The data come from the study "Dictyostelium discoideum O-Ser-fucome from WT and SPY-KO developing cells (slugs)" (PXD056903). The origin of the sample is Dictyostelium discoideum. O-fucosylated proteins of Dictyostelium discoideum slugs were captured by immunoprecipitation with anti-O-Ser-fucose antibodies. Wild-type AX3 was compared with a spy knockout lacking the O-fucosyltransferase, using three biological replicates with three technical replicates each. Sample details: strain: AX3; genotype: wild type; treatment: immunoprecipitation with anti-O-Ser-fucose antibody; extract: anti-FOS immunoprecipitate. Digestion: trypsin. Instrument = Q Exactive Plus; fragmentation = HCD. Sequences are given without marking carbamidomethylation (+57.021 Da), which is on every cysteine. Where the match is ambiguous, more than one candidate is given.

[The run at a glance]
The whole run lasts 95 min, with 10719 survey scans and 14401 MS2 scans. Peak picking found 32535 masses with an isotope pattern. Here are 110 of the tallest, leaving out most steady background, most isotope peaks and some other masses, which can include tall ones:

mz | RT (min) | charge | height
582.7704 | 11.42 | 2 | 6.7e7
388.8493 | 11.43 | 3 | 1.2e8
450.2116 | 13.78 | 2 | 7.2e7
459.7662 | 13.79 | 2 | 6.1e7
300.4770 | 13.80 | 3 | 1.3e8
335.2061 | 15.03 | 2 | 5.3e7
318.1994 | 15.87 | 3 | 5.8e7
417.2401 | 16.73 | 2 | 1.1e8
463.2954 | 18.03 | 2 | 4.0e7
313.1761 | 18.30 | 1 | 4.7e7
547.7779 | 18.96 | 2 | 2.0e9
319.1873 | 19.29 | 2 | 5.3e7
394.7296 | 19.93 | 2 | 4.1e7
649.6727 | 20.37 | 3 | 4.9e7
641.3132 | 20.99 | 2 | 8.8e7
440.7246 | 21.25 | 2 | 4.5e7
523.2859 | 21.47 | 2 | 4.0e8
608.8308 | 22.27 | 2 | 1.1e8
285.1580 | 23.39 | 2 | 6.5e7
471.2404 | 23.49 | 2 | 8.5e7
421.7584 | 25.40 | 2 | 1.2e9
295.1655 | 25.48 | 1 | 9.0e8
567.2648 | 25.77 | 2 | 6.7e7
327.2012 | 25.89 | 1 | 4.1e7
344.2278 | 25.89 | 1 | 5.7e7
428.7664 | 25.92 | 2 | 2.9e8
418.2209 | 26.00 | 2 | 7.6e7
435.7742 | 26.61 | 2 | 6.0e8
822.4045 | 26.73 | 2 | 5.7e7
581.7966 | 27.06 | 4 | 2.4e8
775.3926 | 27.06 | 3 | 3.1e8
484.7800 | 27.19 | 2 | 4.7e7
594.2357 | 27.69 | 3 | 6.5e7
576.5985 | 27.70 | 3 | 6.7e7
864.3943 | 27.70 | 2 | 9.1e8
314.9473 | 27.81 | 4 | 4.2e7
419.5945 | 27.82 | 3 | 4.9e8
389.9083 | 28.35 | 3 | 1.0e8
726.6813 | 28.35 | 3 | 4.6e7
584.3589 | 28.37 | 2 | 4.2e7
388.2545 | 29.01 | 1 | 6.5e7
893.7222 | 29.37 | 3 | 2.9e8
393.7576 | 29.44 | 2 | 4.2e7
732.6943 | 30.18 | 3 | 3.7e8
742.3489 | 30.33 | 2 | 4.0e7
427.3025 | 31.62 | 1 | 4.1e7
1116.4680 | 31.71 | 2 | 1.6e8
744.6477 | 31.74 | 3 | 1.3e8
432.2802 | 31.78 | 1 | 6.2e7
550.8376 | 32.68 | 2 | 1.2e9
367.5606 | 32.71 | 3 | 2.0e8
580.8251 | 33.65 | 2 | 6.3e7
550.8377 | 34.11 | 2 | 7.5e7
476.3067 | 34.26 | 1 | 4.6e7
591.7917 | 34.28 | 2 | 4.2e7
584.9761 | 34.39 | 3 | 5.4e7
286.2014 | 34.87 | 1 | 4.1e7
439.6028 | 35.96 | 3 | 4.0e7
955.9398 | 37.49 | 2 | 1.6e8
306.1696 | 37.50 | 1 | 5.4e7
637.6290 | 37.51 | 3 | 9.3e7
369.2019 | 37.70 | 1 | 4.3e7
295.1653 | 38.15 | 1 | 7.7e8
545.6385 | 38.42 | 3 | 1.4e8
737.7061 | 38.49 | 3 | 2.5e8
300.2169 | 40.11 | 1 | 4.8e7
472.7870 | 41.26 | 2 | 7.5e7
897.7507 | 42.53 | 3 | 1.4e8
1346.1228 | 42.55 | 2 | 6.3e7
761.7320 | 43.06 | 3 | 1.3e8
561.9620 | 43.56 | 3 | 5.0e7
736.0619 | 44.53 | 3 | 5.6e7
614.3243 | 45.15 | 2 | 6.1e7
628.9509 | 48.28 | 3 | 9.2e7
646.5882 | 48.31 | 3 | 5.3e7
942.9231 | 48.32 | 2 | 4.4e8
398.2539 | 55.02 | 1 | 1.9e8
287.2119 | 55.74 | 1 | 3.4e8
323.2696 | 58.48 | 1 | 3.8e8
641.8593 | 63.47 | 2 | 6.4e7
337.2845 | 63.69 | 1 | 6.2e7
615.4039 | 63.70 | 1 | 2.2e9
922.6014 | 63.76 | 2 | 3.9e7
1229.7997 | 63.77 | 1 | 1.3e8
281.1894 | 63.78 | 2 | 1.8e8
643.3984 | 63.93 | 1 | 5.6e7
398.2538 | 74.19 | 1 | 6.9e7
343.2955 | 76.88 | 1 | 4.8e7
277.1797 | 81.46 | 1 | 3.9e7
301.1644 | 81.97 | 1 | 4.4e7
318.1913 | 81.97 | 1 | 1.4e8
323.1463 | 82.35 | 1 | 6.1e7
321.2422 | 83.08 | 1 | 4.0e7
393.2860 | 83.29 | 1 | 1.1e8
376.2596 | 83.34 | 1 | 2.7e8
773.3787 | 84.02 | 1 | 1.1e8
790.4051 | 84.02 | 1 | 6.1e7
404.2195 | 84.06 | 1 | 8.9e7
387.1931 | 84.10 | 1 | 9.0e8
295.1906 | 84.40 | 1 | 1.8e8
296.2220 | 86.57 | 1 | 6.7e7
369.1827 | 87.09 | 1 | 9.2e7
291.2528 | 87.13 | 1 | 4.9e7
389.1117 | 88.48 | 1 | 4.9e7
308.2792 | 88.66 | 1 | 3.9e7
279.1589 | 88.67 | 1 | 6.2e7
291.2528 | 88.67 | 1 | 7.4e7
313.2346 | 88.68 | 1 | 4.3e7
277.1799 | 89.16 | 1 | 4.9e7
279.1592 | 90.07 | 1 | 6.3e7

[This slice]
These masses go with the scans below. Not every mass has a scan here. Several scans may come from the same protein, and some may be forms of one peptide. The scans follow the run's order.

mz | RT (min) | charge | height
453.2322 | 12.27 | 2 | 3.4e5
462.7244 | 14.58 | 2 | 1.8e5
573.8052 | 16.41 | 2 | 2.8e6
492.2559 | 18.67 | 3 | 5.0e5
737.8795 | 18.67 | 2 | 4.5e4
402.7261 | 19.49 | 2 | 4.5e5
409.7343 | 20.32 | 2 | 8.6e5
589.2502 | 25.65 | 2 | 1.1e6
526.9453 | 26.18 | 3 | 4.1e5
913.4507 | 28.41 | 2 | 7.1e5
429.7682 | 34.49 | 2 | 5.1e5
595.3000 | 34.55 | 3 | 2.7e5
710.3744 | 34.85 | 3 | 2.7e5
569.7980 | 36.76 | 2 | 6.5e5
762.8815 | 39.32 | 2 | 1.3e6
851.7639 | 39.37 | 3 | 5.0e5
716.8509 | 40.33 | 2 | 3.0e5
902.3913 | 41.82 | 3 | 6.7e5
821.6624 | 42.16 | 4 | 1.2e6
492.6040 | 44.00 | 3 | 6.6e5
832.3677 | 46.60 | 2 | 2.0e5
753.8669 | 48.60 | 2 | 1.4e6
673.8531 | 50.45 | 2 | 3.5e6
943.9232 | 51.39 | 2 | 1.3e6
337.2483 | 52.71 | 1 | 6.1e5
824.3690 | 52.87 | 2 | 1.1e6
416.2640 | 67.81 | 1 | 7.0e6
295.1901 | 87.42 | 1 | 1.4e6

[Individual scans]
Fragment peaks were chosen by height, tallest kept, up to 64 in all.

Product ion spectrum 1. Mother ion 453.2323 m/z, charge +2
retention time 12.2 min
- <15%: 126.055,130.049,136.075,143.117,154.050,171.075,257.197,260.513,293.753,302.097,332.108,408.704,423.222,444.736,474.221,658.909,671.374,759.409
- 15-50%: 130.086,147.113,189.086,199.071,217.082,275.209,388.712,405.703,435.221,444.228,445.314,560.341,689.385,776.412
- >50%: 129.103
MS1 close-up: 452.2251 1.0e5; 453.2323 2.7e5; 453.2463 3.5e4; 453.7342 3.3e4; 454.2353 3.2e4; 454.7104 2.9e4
Interpretation: (ac)-SSEDGIKK - 99%
Protein: V-type proton ATPase subunit G (atp6v1g, Q54Z13)
Assignments: y1 (147.113); y2 (275.209); y4 (445.314); y5 (560.341); y6 (689.385); y7 (776.412); y7++ (388.712); b1 (130.049); b2 (217.082); y1-H2O (129.103); y1-NH3 (130.086); y2-H2O (257.197); y6-H2O (671.374); b2-H2O (199.071); a2 (189.086); precursor-H2O++ (444.228); int(EDG) (302.097); int(SED) (332.108)

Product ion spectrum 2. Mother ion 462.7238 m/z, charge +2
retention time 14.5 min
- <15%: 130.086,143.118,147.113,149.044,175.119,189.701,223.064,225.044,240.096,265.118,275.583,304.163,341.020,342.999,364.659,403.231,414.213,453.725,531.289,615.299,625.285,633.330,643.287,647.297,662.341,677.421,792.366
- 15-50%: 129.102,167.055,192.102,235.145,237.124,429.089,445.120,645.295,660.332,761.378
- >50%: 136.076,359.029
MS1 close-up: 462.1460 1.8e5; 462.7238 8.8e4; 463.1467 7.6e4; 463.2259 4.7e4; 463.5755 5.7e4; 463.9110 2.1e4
Interpretation: YTEQVER - 95%
Protein: Probable cytochrome b-c1 complex subunit 7 (DDB_G0286171, Q54M82)
Assignments: y1 (175.119); y2 (304.163); y3 (403.231); y4 (531.289); y5 (660.332); y6 (761.378); b2 (265.118); a2 (237.124); precursor-H2O++ (453.725); Y immonium (136.076)

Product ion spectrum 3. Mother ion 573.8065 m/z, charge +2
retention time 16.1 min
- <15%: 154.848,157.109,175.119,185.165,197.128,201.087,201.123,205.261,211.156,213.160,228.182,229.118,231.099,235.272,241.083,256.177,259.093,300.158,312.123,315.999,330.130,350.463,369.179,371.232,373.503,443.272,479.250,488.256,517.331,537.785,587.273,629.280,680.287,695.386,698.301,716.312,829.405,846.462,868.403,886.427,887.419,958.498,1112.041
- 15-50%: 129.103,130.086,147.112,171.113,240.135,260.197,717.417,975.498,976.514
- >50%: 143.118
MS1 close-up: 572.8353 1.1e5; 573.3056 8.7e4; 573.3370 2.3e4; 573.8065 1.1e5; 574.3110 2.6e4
Interpretation: AVEEAEKEIK at M+1 - 99%
Protein: V-type proton ATPase subunit G (atp6v1g, Q54Z13)
Assignments: y1 (147.112); y2 (260.197); y4 (517.331); y6 (717.417); y7 (846.462); y8 (975.498); y8++ (488.256); y9++ (537.785); b2 (171.113); b3 (300.158); b6 (629.280); b8 (886.427); y1-H2O (129.103); y1-NH3 (130.086); y3-H2O (371.232); y8-H2O++ (479.250); b8-H2O (868.403); a2 (143.118); int(EA) (201.087); int(VE-CO) (201.123); int(VE) (229.118); int(EE-CO) (231.099); int(EE-H2O) (241.083); int(EE) (259.093); int(EEA-H2O) (312.123); int(EEA) (330.130)

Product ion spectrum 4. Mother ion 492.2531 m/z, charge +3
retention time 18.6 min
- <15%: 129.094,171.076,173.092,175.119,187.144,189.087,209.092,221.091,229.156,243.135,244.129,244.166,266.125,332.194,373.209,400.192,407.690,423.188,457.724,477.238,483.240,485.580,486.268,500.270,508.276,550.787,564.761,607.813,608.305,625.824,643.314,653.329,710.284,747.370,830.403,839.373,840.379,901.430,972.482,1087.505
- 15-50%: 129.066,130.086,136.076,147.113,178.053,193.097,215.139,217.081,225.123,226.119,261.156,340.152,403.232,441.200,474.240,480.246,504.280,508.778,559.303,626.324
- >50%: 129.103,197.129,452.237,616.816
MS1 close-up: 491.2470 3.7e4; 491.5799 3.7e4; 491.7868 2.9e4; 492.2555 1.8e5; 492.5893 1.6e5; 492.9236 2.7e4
Interpretation: EIDTIRNETAANK - 99%
Protein: V-type proton ATPase subunit G (atp6v1g, Q54Z13)
Assignments: y1 (147.113); y2 (261.156); y3 (332.194); y4 (403.232); y5 (504.280); y7 (747.370); y8++ (452.237); y9++ (508.778); y10++ (559.303); y11++ (616.816); b2 (243.135); b11++ (607.813); y1-H2O (129.103); y1-NH3 (130.086); y2-NH3 (244.129); y5-H2O (486.268); y9-NH3++ (500.270); y10-NH3++ (550.787); y11-NH3++ (608.305); b2-H2O (225.123); b3-H2O (340.152); b4-H2O (441.200); b8-H2O++ (477.238); a2 (215.139); int(TA) (173.092); int(DT-CO) (189.087); int(DT) (217.081); int(RNE) (400.192)

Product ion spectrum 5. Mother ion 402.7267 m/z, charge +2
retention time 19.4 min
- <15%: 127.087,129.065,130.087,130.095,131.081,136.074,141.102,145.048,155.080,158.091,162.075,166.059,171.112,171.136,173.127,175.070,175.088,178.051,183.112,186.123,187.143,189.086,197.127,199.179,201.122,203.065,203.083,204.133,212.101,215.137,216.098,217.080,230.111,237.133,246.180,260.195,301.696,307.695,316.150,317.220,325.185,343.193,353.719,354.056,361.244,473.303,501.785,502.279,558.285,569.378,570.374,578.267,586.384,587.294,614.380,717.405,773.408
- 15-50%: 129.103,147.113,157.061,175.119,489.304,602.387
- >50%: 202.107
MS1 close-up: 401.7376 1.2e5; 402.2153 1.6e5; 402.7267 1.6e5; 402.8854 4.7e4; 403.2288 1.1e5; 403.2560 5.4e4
Interpretation: SDIGATIK - 90%; else SIDQTIK - 5%
Another sequence also explains some of the peaks.
Protein: Cysteine proteinase 2 (cprB, P04989)
Assignments for the leading candidate: y1 (147.113); y2 (260.195); y3 (361.244); y5 (489.304); y6 (602.387); y6++ (301.696); y7 (717.405); b2 (203.065); b3 (316.150); y1-H2O (129.103); y1-NH3 (130.087); a2 (175.070); int(GAT-H2O) (212.101); int(GAT) (230.111)

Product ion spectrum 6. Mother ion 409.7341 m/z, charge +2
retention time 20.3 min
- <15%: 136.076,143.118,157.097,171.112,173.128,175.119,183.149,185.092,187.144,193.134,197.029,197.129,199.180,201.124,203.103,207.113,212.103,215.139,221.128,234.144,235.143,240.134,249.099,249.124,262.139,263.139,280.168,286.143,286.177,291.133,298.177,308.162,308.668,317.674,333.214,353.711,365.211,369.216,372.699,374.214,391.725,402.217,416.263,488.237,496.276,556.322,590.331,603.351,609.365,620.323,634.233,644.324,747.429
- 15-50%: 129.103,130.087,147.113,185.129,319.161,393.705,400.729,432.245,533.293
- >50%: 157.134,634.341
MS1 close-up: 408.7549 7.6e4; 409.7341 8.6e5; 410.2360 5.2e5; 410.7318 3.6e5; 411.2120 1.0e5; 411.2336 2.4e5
Interpretation: ALTTLGDK - 99%
Protein: Myosin regulatory light chain (mlcR, P13833)
Assignments: y1 (147.113); y2 (262.139); y3 (319.161); y4 (432.245); y5 (533.293); y6 (634.341); y6++ (317.674); y7 (747.429); y7++ (374.214); b2 (185.129); b3 (286.177); y1-H2O (129.103); y1-NH3 (130.087); y6-H2O++ (308.668); y7-H2O++ (365.211); b4-H2O (369.216); a2 (157.134); precursor-H2O++ (400.729); int(LG-CO) (143.118); int(LG) (171.112); int(TT-H2O) (185.092); int(LT-CO) (187.144); int(LT-H2O) (197.129); int(TT) (203.103); int(LT) (215.139)

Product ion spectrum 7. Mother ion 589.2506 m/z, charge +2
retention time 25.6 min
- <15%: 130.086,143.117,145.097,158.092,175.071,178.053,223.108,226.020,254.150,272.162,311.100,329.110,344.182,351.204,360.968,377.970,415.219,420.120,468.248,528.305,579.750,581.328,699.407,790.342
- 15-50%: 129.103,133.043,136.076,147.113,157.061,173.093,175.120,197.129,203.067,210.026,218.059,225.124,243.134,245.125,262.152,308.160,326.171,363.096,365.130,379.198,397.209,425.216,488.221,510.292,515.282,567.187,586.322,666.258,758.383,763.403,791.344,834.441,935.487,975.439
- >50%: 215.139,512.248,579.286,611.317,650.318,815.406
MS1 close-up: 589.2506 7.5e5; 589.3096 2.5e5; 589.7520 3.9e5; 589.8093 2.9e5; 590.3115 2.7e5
Interpretation: SDCGFVSYSR - 99%
Protein: Nuclear pore complex protein Nup98-Nup96 (nup98, Q54EQ8)
Assignments: y1 (175.120); y2 (262.152); y3 (425.216); y4 (512.248); y5 (611.317); y6 (758.383); y7 (815.406); y8 (975.439); y8++ (488.221); b2 (203.067); b3 (363.096); b4 (420.120); b5 (567.187); b6 (666.258); y1-NH3 (158.092); y2-NH3 (245.125); a2 (175.071); int(CGF) (365.130); C(cam) immonium (133.043); Y immonium (136.076)
Probable second peptide in the scan: ELTALAPSTM(ox)K/2 at m/z 589.31, with y1 (147.113); b2 (243.134); b3 (344.182); b4 (415.219); b5 (528.305); y5 (579.286); y6 (650.318); y7 (763.403); y8 (834.441); y9 (935.487)

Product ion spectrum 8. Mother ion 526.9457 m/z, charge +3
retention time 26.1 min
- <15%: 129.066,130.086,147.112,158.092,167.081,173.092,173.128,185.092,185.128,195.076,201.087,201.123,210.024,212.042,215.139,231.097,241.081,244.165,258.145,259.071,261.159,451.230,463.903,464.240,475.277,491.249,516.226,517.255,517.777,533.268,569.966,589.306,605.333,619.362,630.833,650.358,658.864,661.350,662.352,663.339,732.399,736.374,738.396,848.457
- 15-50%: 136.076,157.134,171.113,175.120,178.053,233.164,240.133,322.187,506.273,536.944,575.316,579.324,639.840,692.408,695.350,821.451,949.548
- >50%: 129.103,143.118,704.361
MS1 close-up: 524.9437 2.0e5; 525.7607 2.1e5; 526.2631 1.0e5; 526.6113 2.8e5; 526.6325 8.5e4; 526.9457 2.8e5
Interpretation: AVEEAEKEIKEFR at M+1 - 99%
Protein: V-type proton ATPase subunit G (atp6v1g, Q54Z13)
Assignments: y1 (175.120); y2 (322.187); y3 (451.230); y4 (579.324); y5 (692.408); y6 (821.451); y7 (949.548); y7++ (475.277); y9++ (575.316); y10++ (639.840); y11++ (704.361); b2 (171.113); y1-NH3 (158.092); y10-H2O++ (630.833); y11-H2O++ (695.350); b9-H2O++ (491.249); a2 (143.118); int(EA-CO) (173.092); int(EA) (201.087); int(EK-H2O) (240.133); int(EK) (258.145)

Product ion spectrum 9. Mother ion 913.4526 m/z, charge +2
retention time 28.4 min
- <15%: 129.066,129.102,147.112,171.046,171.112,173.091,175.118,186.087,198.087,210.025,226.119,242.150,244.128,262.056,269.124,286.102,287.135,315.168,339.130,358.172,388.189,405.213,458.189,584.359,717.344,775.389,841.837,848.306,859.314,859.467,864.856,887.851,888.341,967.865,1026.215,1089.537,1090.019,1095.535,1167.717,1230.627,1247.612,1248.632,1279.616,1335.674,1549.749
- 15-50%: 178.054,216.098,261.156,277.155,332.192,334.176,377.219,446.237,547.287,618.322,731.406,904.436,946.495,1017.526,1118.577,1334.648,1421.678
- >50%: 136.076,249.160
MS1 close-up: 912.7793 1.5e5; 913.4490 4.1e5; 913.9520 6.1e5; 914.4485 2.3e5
Interpretation: YLGASSETASQLATNANK - 99%
Protein: V-type proton ATPase subunit G (atp6v1g, Q54Z13)
Assignments: y1 (147.112); y2 (261.156); y3 (332.192); y4 (446.237); y5 (547.287); y6 (618.322); y7 (731.406); y8 (859.467); y9 (946.495); y10 (1017.526); y11 (1118.577); y12 (1247.612); y13 (1334.648); y14 (1421.678); y16 (1549.749); b2 (277.155); b3 (334.176); b4 (405.213); b13 (1279.616); y1-H2O (129.102); y2-NH3 (244.128); y3-NH3 (315.168); a2 (249.160); a4 (377.219); precursor-H2O++ (904.436); int(GA) (129.066); int(LG) (171.112); int(TA) (173.091); int(NA) (186.087); int(SQ-H2O) (198.087); int(SQ) (216.098); int(QL) (242.150); int(ASQ-H2O) (269.124); int(ASQ) (287.135); int(ATNA) (358.172); Y immonium (136.076)

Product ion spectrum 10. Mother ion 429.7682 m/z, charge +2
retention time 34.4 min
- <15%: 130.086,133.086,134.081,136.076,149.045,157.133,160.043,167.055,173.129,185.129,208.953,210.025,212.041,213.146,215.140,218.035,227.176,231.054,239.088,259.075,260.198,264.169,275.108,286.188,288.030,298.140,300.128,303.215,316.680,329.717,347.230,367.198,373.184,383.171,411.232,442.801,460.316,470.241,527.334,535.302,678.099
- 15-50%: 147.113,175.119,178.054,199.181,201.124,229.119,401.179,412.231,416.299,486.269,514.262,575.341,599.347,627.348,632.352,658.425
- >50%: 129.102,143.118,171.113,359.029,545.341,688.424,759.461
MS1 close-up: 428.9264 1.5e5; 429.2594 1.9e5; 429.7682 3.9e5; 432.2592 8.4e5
Interpretation: VAIDLSLK - 99%
Protein: Probable cytochrome b-c1 complex subunit 7 (DDB_G0286171, Q54M82)
Assignments: y1 (147.113); y2 (260.198); y3 (347.230); y4 (460.316); y5 (575.341); y6 (688.424); y7 (759.461); b2 (171.113); b6 (599.347); y1-H2O (129.102); y1-NH3 (130.086); a2 (143.118)

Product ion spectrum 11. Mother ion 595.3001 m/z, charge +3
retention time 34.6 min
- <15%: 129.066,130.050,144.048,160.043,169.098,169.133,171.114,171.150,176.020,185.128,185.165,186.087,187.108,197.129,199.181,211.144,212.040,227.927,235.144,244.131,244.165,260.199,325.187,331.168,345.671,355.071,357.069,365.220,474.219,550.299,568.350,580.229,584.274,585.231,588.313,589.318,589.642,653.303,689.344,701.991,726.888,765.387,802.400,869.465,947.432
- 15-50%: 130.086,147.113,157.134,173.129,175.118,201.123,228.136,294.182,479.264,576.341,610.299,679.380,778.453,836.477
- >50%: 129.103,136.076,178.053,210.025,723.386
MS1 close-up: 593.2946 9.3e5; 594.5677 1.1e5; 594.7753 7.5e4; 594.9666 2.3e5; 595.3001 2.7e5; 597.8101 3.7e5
Interpretation: MKQTSNEQILMNAFK at M+1 - 99%
Protein: Myosin regulatory light chain (mlcR, P13833)
Assignments: y1 (147.113); y2 (294.182); y3 (365.220); y4 (479.264); y5 (610.299); y6 (723.386); y7 (836.477); b6++ (345.671); b8 (947.432); b8++ (474.219); y1-H2O (129.103); y1-NH3 (130.086); y12-H2O++ (689.344)

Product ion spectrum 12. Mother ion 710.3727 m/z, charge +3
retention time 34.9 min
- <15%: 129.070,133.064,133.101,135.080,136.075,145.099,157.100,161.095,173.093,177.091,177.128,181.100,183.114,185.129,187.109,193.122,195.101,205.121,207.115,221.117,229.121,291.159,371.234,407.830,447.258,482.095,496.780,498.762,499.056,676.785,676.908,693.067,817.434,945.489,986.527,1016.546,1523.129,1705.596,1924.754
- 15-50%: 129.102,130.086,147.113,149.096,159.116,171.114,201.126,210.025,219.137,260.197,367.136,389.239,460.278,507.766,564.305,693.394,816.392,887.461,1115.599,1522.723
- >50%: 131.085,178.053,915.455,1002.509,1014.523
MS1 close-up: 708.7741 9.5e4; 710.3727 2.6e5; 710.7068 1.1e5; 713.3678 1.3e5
Interpretation: LNREESSVVLGEEQVAELK - 99%
Protein: Myosin regulatory light chain (mlcR, P13833)
Assignments: y1 (147.113); y2 (260.197); y3 (389.239); y4 (460.278); y8 (945.489); y9 (1002.509); y10 (1115.599); b7 (816.392); b8 (915.455); b9 (1014.523); b9++ (507.766); b10++ (564.305); y1-H2O (129.102); y1-NH3 (130.086); b9-H2O++ (498.762); a8 (887.461); a9 (986.527); int(LG) (171.114); int(SV) (187.109)

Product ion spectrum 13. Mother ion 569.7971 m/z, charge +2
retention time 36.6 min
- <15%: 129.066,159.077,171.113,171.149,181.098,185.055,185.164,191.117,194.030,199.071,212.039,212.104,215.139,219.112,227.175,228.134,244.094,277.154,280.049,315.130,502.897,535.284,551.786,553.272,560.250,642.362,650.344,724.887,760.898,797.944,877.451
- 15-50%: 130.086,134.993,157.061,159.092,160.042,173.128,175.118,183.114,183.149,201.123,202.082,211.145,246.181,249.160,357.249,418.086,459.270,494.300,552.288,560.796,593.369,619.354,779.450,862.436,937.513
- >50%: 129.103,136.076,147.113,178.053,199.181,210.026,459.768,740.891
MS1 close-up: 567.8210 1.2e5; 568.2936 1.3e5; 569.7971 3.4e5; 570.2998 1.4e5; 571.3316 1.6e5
Interpretation: SNGTWVFTVK - 99%
Protein: Nuclear pore complex protein Nup98-Nup96 (nup98, Q54EQ8)
Assignments: y1 (147.113); y2 (246.181); y4 (494.300); y5 (593.369); y6 (779.450); y8 (937.513); b2 (202.082); y1-H2O (129.103); y1-NH3 (130.086); b2-NH3 (185.055); precursor-H2O++ (560.796); W immonium (159.092)

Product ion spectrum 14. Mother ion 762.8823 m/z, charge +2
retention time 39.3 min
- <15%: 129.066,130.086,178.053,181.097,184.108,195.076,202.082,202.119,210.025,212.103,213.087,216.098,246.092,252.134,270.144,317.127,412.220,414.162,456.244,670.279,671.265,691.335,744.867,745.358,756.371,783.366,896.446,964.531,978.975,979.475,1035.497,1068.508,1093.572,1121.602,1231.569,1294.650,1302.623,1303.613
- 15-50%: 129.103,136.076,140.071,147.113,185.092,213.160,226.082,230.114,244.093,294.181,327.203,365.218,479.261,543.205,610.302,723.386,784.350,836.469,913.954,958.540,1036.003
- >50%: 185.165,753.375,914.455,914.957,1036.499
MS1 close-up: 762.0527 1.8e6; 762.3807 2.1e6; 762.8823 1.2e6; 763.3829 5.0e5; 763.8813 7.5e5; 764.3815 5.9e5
Interpretation: QTSNEQILMNAFK at M+1 - 99%
Protein: Myosin regulatory light chain (mlcR, P13833)
Assignments: y1 (147.113); y2 (294.181); y3 (365.218); y4 (479.261); y5 (610.302); y6 (723.386); y7 (836.469); y8 (964.531); y9 (1093.572); y11 (1294.650); b2 (230.114); b8 (914.455); y1-H2O (129.103); y1-NH3 (130.086); b2-H2O (212.103); b2-NH3 (213.087); b4-NH3 (414.162); b5-NH3 (543.205); b6-H2O (670.279); b6-NH3 (671.265); b7-H2O (783.366); b7-NH3 (784.350); b8-H2O (896.446); a2 (202.119); precursor-H2O++ (753.375); int(MNA) (317.127)

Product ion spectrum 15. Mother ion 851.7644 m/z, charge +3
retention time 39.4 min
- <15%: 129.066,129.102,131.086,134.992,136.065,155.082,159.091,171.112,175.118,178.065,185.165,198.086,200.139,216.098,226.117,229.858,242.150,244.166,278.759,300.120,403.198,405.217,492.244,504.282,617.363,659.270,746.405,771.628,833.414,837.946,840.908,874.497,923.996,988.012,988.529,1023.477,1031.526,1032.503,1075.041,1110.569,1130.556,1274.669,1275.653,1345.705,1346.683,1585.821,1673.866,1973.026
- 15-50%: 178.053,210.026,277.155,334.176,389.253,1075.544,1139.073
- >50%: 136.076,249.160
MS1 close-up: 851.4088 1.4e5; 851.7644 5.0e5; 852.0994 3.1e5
Relative to scan 9, the neutral mass is about 727.38 Da heavier. Recurring here: that scan's b2, b3 and b4. Moved by the same mass: that scan's y1 to 874.497 (y7 here), y2 to 988.529 (y8 here), y5 to 1274.669 (y11 here), y6 to 1345.705 (y12 here), y9 to 1673.866 (y15 here).
Interpretation: YLGASSETASQLATNANKEIDTIR - 99%
Protein: V-type proton ATPase subunit G (atp6v1g, Q54Z13)
Assignments: y1 (175.118); y3 (389.253); y4 (504.282); y5 (617.363); y6 (746.405); y7 (874.497); y8 (988.529); y11 (1274.669); y12 (1345.705); y15 (1673.866); y18++ (988.012); y19++ (1031.526); y20++ (1075.041); y21++ (1110.569); y22++ (1139.073); b2 (277.155); b3 (334.176); b4 (405.217); b5 (492.244); y22-NH3++ (1130.556); a2 (249.160); int(GA) (129.066); int(LG) (171.112); int(SQ-H2O) (198.086); int(SQ) (216.098); int(QL) (242.150); Y immonium (136.076); y20++ 13C (1075.544)

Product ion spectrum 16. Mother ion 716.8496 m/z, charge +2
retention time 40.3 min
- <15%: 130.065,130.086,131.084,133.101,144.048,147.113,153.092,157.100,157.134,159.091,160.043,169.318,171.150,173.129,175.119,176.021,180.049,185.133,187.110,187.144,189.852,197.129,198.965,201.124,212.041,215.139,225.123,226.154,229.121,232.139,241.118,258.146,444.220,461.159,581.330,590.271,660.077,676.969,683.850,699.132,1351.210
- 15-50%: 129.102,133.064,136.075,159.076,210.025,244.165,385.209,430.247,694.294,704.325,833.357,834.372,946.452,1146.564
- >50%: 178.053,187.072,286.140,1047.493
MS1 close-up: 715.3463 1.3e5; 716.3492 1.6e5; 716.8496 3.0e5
Interpretation: DAVVTLENCWPK at M+1 - 99%
Protein: Nuclear pore complex protein Nup98-Nup96 (nup98, Q54EQ8)
Assignments: y1 (147.113); y2 (244.165); y3 (430.247); y4 (590.271); y5 (704.325); y6 (833.357); y7 (946.452); y8 (1047.493); y9 (1146.564); b2 (187.072); b3 (286.140); b4 (385.209); y1-H2O (129.102); y1-NH3 (130.086); y2-H2O (226.154); b6-H2O (581.330); a2 (159.076); a3 (258.146); int(VT-CO) (173.129); int(TL-CO) (187.144); int(TL-H2O) (197.129); int(VT) (201.124); int(TL) (215.139); int(NCW) (461.159); W immonium (159.091)

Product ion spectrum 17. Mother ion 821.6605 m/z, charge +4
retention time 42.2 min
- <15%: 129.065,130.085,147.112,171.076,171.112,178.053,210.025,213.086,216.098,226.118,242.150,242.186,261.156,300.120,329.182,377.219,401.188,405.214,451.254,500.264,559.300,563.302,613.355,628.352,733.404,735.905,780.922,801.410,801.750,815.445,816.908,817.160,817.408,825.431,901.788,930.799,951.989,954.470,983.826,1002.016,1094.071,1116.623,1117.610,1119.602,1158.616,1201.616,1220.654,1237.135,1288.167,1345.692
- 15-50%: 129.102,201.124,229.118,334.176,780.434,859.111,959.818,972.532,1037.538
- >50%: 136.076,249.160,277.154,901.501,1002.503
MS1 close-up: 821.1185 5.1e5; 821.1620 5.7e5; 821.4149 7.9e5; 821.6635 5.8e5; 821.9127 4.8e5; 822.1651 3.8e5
Interpretation: YLGASSETASQLATNANKEIDTIRNETAANK at M+2 - 90%
Protein: V-type proton ATPase subunit G (atp6v1g, Q54Z13)
Assignments: y1 (147.112); y2 (261.156); y10++ (559.300); y12 (1345.692); y18++ (1002.016); y19++ (1037.538); y20++ (1094.071); y22++ (1201.616); y22+++ (801.410); y23++ (1237.135); y25+++ (901.788); y26+++ (930.799); y27+++ (959.818); y29+++ (1002.503); b2 (277.154); b3 (334.176); b4 (405.214); y1-H2O (129.102); y1-NH3 (130.085); y9-NH3++ (500.264); a2 (249.160); a4 (377.219); precursor-NH3++++ (816.908); int(GA) (129.065); int(LG) (171.112); int(ID-CO) (201.124); int(SQ) (216.098); int(ID) (229.118); int(QL) (242.150); int(SQL) (329.182); Y immonium (136.076); y22+++ 13C (801.750); precursor-NH3++++ 13C (817.160); precursor-NH3++++ 13C2 (817.408)

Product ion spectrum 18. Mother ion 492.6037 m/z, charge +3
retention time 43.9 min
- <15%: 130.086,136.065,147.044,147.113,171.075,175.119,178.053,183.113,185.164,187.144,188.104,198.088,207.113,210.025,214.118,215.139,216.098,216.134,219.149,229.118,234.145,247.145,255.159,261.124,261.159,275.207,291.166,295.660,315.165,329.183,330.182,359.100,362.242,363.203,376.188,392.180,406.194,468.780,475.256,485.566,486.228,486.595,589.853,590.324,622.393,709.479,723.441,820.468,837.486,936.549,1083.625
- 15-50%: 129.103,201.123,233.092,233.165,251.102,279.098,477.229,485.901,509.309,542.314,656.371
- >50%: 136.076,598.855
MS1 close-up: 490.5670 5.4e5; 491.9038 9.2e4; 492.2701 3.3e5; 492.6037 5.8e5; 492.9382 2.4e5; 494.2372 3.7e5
Interpretation: YDLFVNTLFSKK at M+1 - 99%
Protein: Myosin regulatory light chain (mlcR, P13833)
Assignments: y1 (147.113); y2 (275.207); y3 (362.242); y4 (509.309); y4++ (255.159); y5 (622.393); y6 (723.441); y7 (837.486); y8 (936.549); y8++ (468.780); y9 (1083.625); y9++ (542.314); y10++ (598.855); y11++ (656.371); b2 (279.098); b3 (392.180); y1-H2O (129.103); y1-NH3 (130.086); y10-H2O++ (589.853); a2 (251.102); precursor-NH3+++ (486.595); int(TL-CO) (187.144); int(NT-CO) (188.104); int(NT-H2O) (198.088); int(DL-CO) (201.123); int(VN) (214.118); int(TL) (215.139); int(NT) (216.098); int(SK) (216.134); int(FV-CO) (219.149); int(DL) (229.118); int(LF-CO) (233.165); int(FV) (247.145); int(LF) (261.159); int(VNT) (315.165); int(NTL) (329.183); int(FSK) (363.203); int(DLF) (376.188); int(DLFV) (475.256); Y immonium (136.076)

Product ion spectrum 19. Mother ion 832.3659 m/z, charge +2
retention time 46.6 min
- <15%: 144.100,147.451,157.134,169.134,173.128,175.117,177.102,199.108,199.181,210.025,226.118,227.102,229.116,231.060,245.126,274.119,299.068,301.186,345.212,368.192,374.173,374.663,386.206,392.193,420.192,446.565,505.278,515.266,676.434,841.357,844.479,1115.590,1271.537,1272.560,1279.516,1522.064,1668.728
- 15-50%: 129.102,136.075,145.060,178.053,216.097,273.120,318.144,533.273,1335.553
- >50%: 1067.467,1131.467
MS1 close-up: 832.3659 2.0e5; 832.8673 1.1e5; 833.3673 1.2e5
Interpretation: SGAIGFPEFM(ox)SMMSR - 55%; else SGAIGFPEFMSM(ox)MSR - 25%; else SGAIGFPEFMSMM(ox)SR - 20%
The fragments leave the site open.
Protein: Myosin regulatory light chain (mlcR, P13833)
Assignments for the leading candidate: y1 (175.117); y9 (1131.467); y11 (1335.553); b2 (145.060); b3 (216.097); b5 (386.206); b6 (533.273); b12 (1271.537); y2-NH3 (245.126); y9-CH4SO (1067.467); b5-H2O (368.192); b6-H2O (515.266); a6 (505.278); int(PE-CO) (199.108); int(PE) (227.102); int(FPE) (374.173)

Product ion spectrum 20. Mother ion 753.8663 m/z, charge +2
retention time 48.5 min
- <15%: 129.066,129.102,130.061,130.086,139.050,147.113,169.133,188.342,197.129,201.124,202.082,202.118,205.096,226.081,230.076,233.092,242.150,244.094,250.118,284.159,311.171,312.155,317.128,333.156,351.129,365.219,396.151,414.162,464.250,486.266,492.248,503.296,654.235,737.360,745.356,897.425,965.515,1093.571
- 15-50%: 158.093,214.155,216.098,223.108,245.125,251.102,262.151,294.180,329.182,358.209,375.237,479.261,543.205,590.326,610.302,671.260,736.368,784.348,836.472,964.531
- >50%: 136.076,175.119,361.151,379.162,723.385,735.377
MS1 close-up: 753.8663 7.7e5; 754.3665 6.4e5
Interpretation: (pyro)-QTSNEQILMNAFK - 99%
Protein: Myosin regulatory light chain (mlcR, P13833)
Assignments: y1 (147.113); y2 (294.180); y3 (365.219); y4 (479.261); y5 (610.302); y6 (723.385); y7 (836.472); y8 (964.531); y9 (1093.571); b4 (414.162); b5 (543.205); b6 (671.260); b7 (784.348); b8 (897.425); y1-H2O (129.102); y1-NH3 (130.086); b4-H2O (396.151); b6-NH3 (654.235); precursor-NH3++ (745.356); int(MNA) (317.128); int(NAF) (333.156)

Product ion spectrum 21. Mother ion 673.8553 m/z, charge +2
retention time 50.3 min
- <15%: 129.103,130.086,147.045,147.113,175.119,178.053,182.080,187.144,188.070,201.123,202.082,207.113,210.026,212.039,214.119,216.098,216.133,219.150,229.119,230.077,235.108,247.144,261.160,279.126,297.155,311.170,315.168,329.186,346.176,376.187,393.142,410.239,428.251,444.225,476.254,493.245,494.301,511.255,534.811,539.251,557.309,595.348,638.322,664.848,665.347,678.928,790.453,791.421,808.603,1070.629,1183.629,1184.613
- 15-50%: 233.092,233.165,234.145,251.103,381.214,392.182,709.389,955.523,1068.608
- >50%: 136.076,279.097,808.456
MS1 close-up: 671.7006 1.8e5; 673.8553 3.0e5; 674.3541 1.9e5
Interpretation: YDLFVNTLFSK - 99%
Protein: Myosin regulatory light chain (mlcR, P13833)
Assignments: y1 (147.113); y2 (234.145); y3 (381.214); y4 (494.301); y5 (595.348); y6 (709.389); y7 (808.456); y8 (955.523); y9 (1068.608); y9++ (534.811); y10 (1183.629); b2 (279.097); b3 (392.182); b4 (539.251); b5 (638.322); y1-H2O (129.103); y1-NH3 (130.086); y2-H2O (216.133); y7-H2O (790.453); y7-NH3 (791.421); a2 (251.103); a4 (511.255); precursor-H2O++ (664.848); precursor-NH3++ (665.347); int(DL-CO) (201.123); int(FS-CO) (207.113); int(VN) (214.119); int(NT) (216.098); int(FV-CO) (219.150); int(DL) (229.119); int(LF-CO) (233.165); int(FS) (235.108); int(FV) (247.144); int(LF) (261.160); int(VNT-H2O) (297.155); int(VNT) (315.168); int(DLF) (376.187); int(VNTL) (428.251); int(NTLF) (476.254); Y immonium (136.076)

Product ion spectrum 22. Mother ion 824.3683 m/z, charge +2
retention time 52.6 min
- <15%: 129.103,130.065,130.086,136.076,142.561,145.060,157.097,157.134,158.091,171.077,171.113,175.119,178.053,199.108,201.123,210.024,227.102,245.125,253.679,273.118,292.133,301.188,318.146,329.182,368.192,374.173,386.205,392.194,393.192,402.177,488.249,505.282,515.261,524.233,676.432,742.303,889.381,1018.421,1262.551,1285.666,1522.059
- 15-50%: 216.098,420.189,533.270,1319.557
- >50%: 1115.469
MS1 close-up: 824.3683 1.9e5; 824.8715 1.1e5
Interpretation: SGAIGFPEFMSMMSR - 99%
Protein: Myosin regulatory light chain (mlcR, P13833)
Assignments: y1 (175.119); y3 (393.192); y4 (524.233); y6 (742.303); y7 (889.381); y8 (1018.421); y9 (1115.469); y10 (1262.551); y11 (1319.557); b2 (145.060); b3 (216.098); b4 (329.182); b5 (386.205); b6 (533.270); y1-NH3 (158.091); y2-NH3 (245.125); b5-H2O (368.192); b6-H2O (515.261); a4 (301.188); int(IG) (171.113); int(PE-CO) (199.108); int(PE) (227.102); int(FPE) (374.173)

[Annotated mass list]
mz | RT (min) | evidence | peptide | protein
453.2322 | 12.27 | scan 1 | (ac)-SSEDGIKK | atp6v1g
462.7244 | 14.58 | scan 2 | YTEQVER | DDB_G0286171
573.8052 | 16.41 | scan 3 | AVEEAEKEIK at M+1 | atp6v1g
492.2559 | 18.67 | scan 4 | EIDTIRNETAANK | atp6v1g
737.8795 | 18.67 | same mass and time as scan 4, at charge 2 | EIDTIRNETAANK | atp6v1g
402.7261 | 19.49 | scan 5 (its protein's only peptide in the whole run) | SDIGATIK | cprB (rests on one peptide)
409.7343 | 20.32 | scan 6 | ALTTLGDK | mlcR
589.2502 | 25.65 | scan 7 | SDCGFVSYSR | nup98
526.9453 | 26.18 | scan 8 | AVEEAEKEIKEFR at M+1 | atp6v1g
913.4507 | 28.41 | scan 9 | YLGASSETASQLATNANK | atp6v1g
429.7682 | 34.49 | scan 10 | VAIDLSLK | DDB_G0286171
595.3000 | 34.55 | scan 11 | MKQTSNEQILMNAFK at M+1 | mlcR
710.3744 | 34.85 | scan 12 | LNREESSVVLGEEQVAELK | mlcR
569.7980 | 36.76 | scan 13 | SNGTWVFTVK | nup98
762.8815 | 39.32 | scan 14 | QTSNEQILMNAFK at M+1 | mlcR
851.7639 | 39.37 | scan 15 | YLGASSETASQLATNANKEIDTIR | atp6v1g
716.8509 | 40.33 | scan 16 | DAVVTLENCWPK at M+1 | nup98
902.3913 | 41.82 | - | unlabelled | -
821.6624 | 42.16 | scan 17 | YLGASSETASQLATNANKEIDTIRNETAANK at M+2 | atp6v1g
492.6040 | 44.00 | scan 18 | YDLFVNTLFSKK at M+1 | mlcR
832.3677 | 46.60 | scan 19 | SGAIGFPEFM(ox)SMMSR (site uncertain) | mlcR
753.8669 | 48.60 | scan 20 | (pyro)-QTSNEQILMNAFK | mlcR
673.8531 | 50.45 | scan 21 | YDLFVNTLFSK | mlcR
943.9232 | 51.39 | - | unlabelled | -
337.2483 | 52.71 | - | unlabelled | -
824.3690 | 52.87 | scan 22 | SGAIGFPEFMSMMSR | mlcR
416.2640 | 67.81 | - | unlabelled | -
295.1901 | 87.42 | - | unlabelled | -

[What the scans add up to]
- Scans 1, 3, 4, 8, 9, 15 and 17: 7 peptides of V-type proton ATPase subunit G (atp6v1g, Q54Z13). These scans cover residues 2-9, 35-47 and 61-91 of its 107 residues.
- Scans 2 and 10: 2 peptides of Probable cytochrome b-c1 complex subunit 7 (DDB_G0286171, Q54M82). These scans cover residues 61-68 and 93-99 of its 109 residues.
- Scans 6, 11, 12, 14, 18, 19, 20, 21 and 22: 7 peptides of Myosin regulatory light chain (mlcR, P13833). These scans cover residues 8-26, 73-87, 89-103, 121-128 and 150-161 of its 161 residues.
- Scans 7, 13 and 16: 3 peptides of Nuclear pore complex protein Nup98-Nup96 (nup98, Q54EQ8). These scans cover residues 1104-1115 and 1143-1162 of its 2053 residues.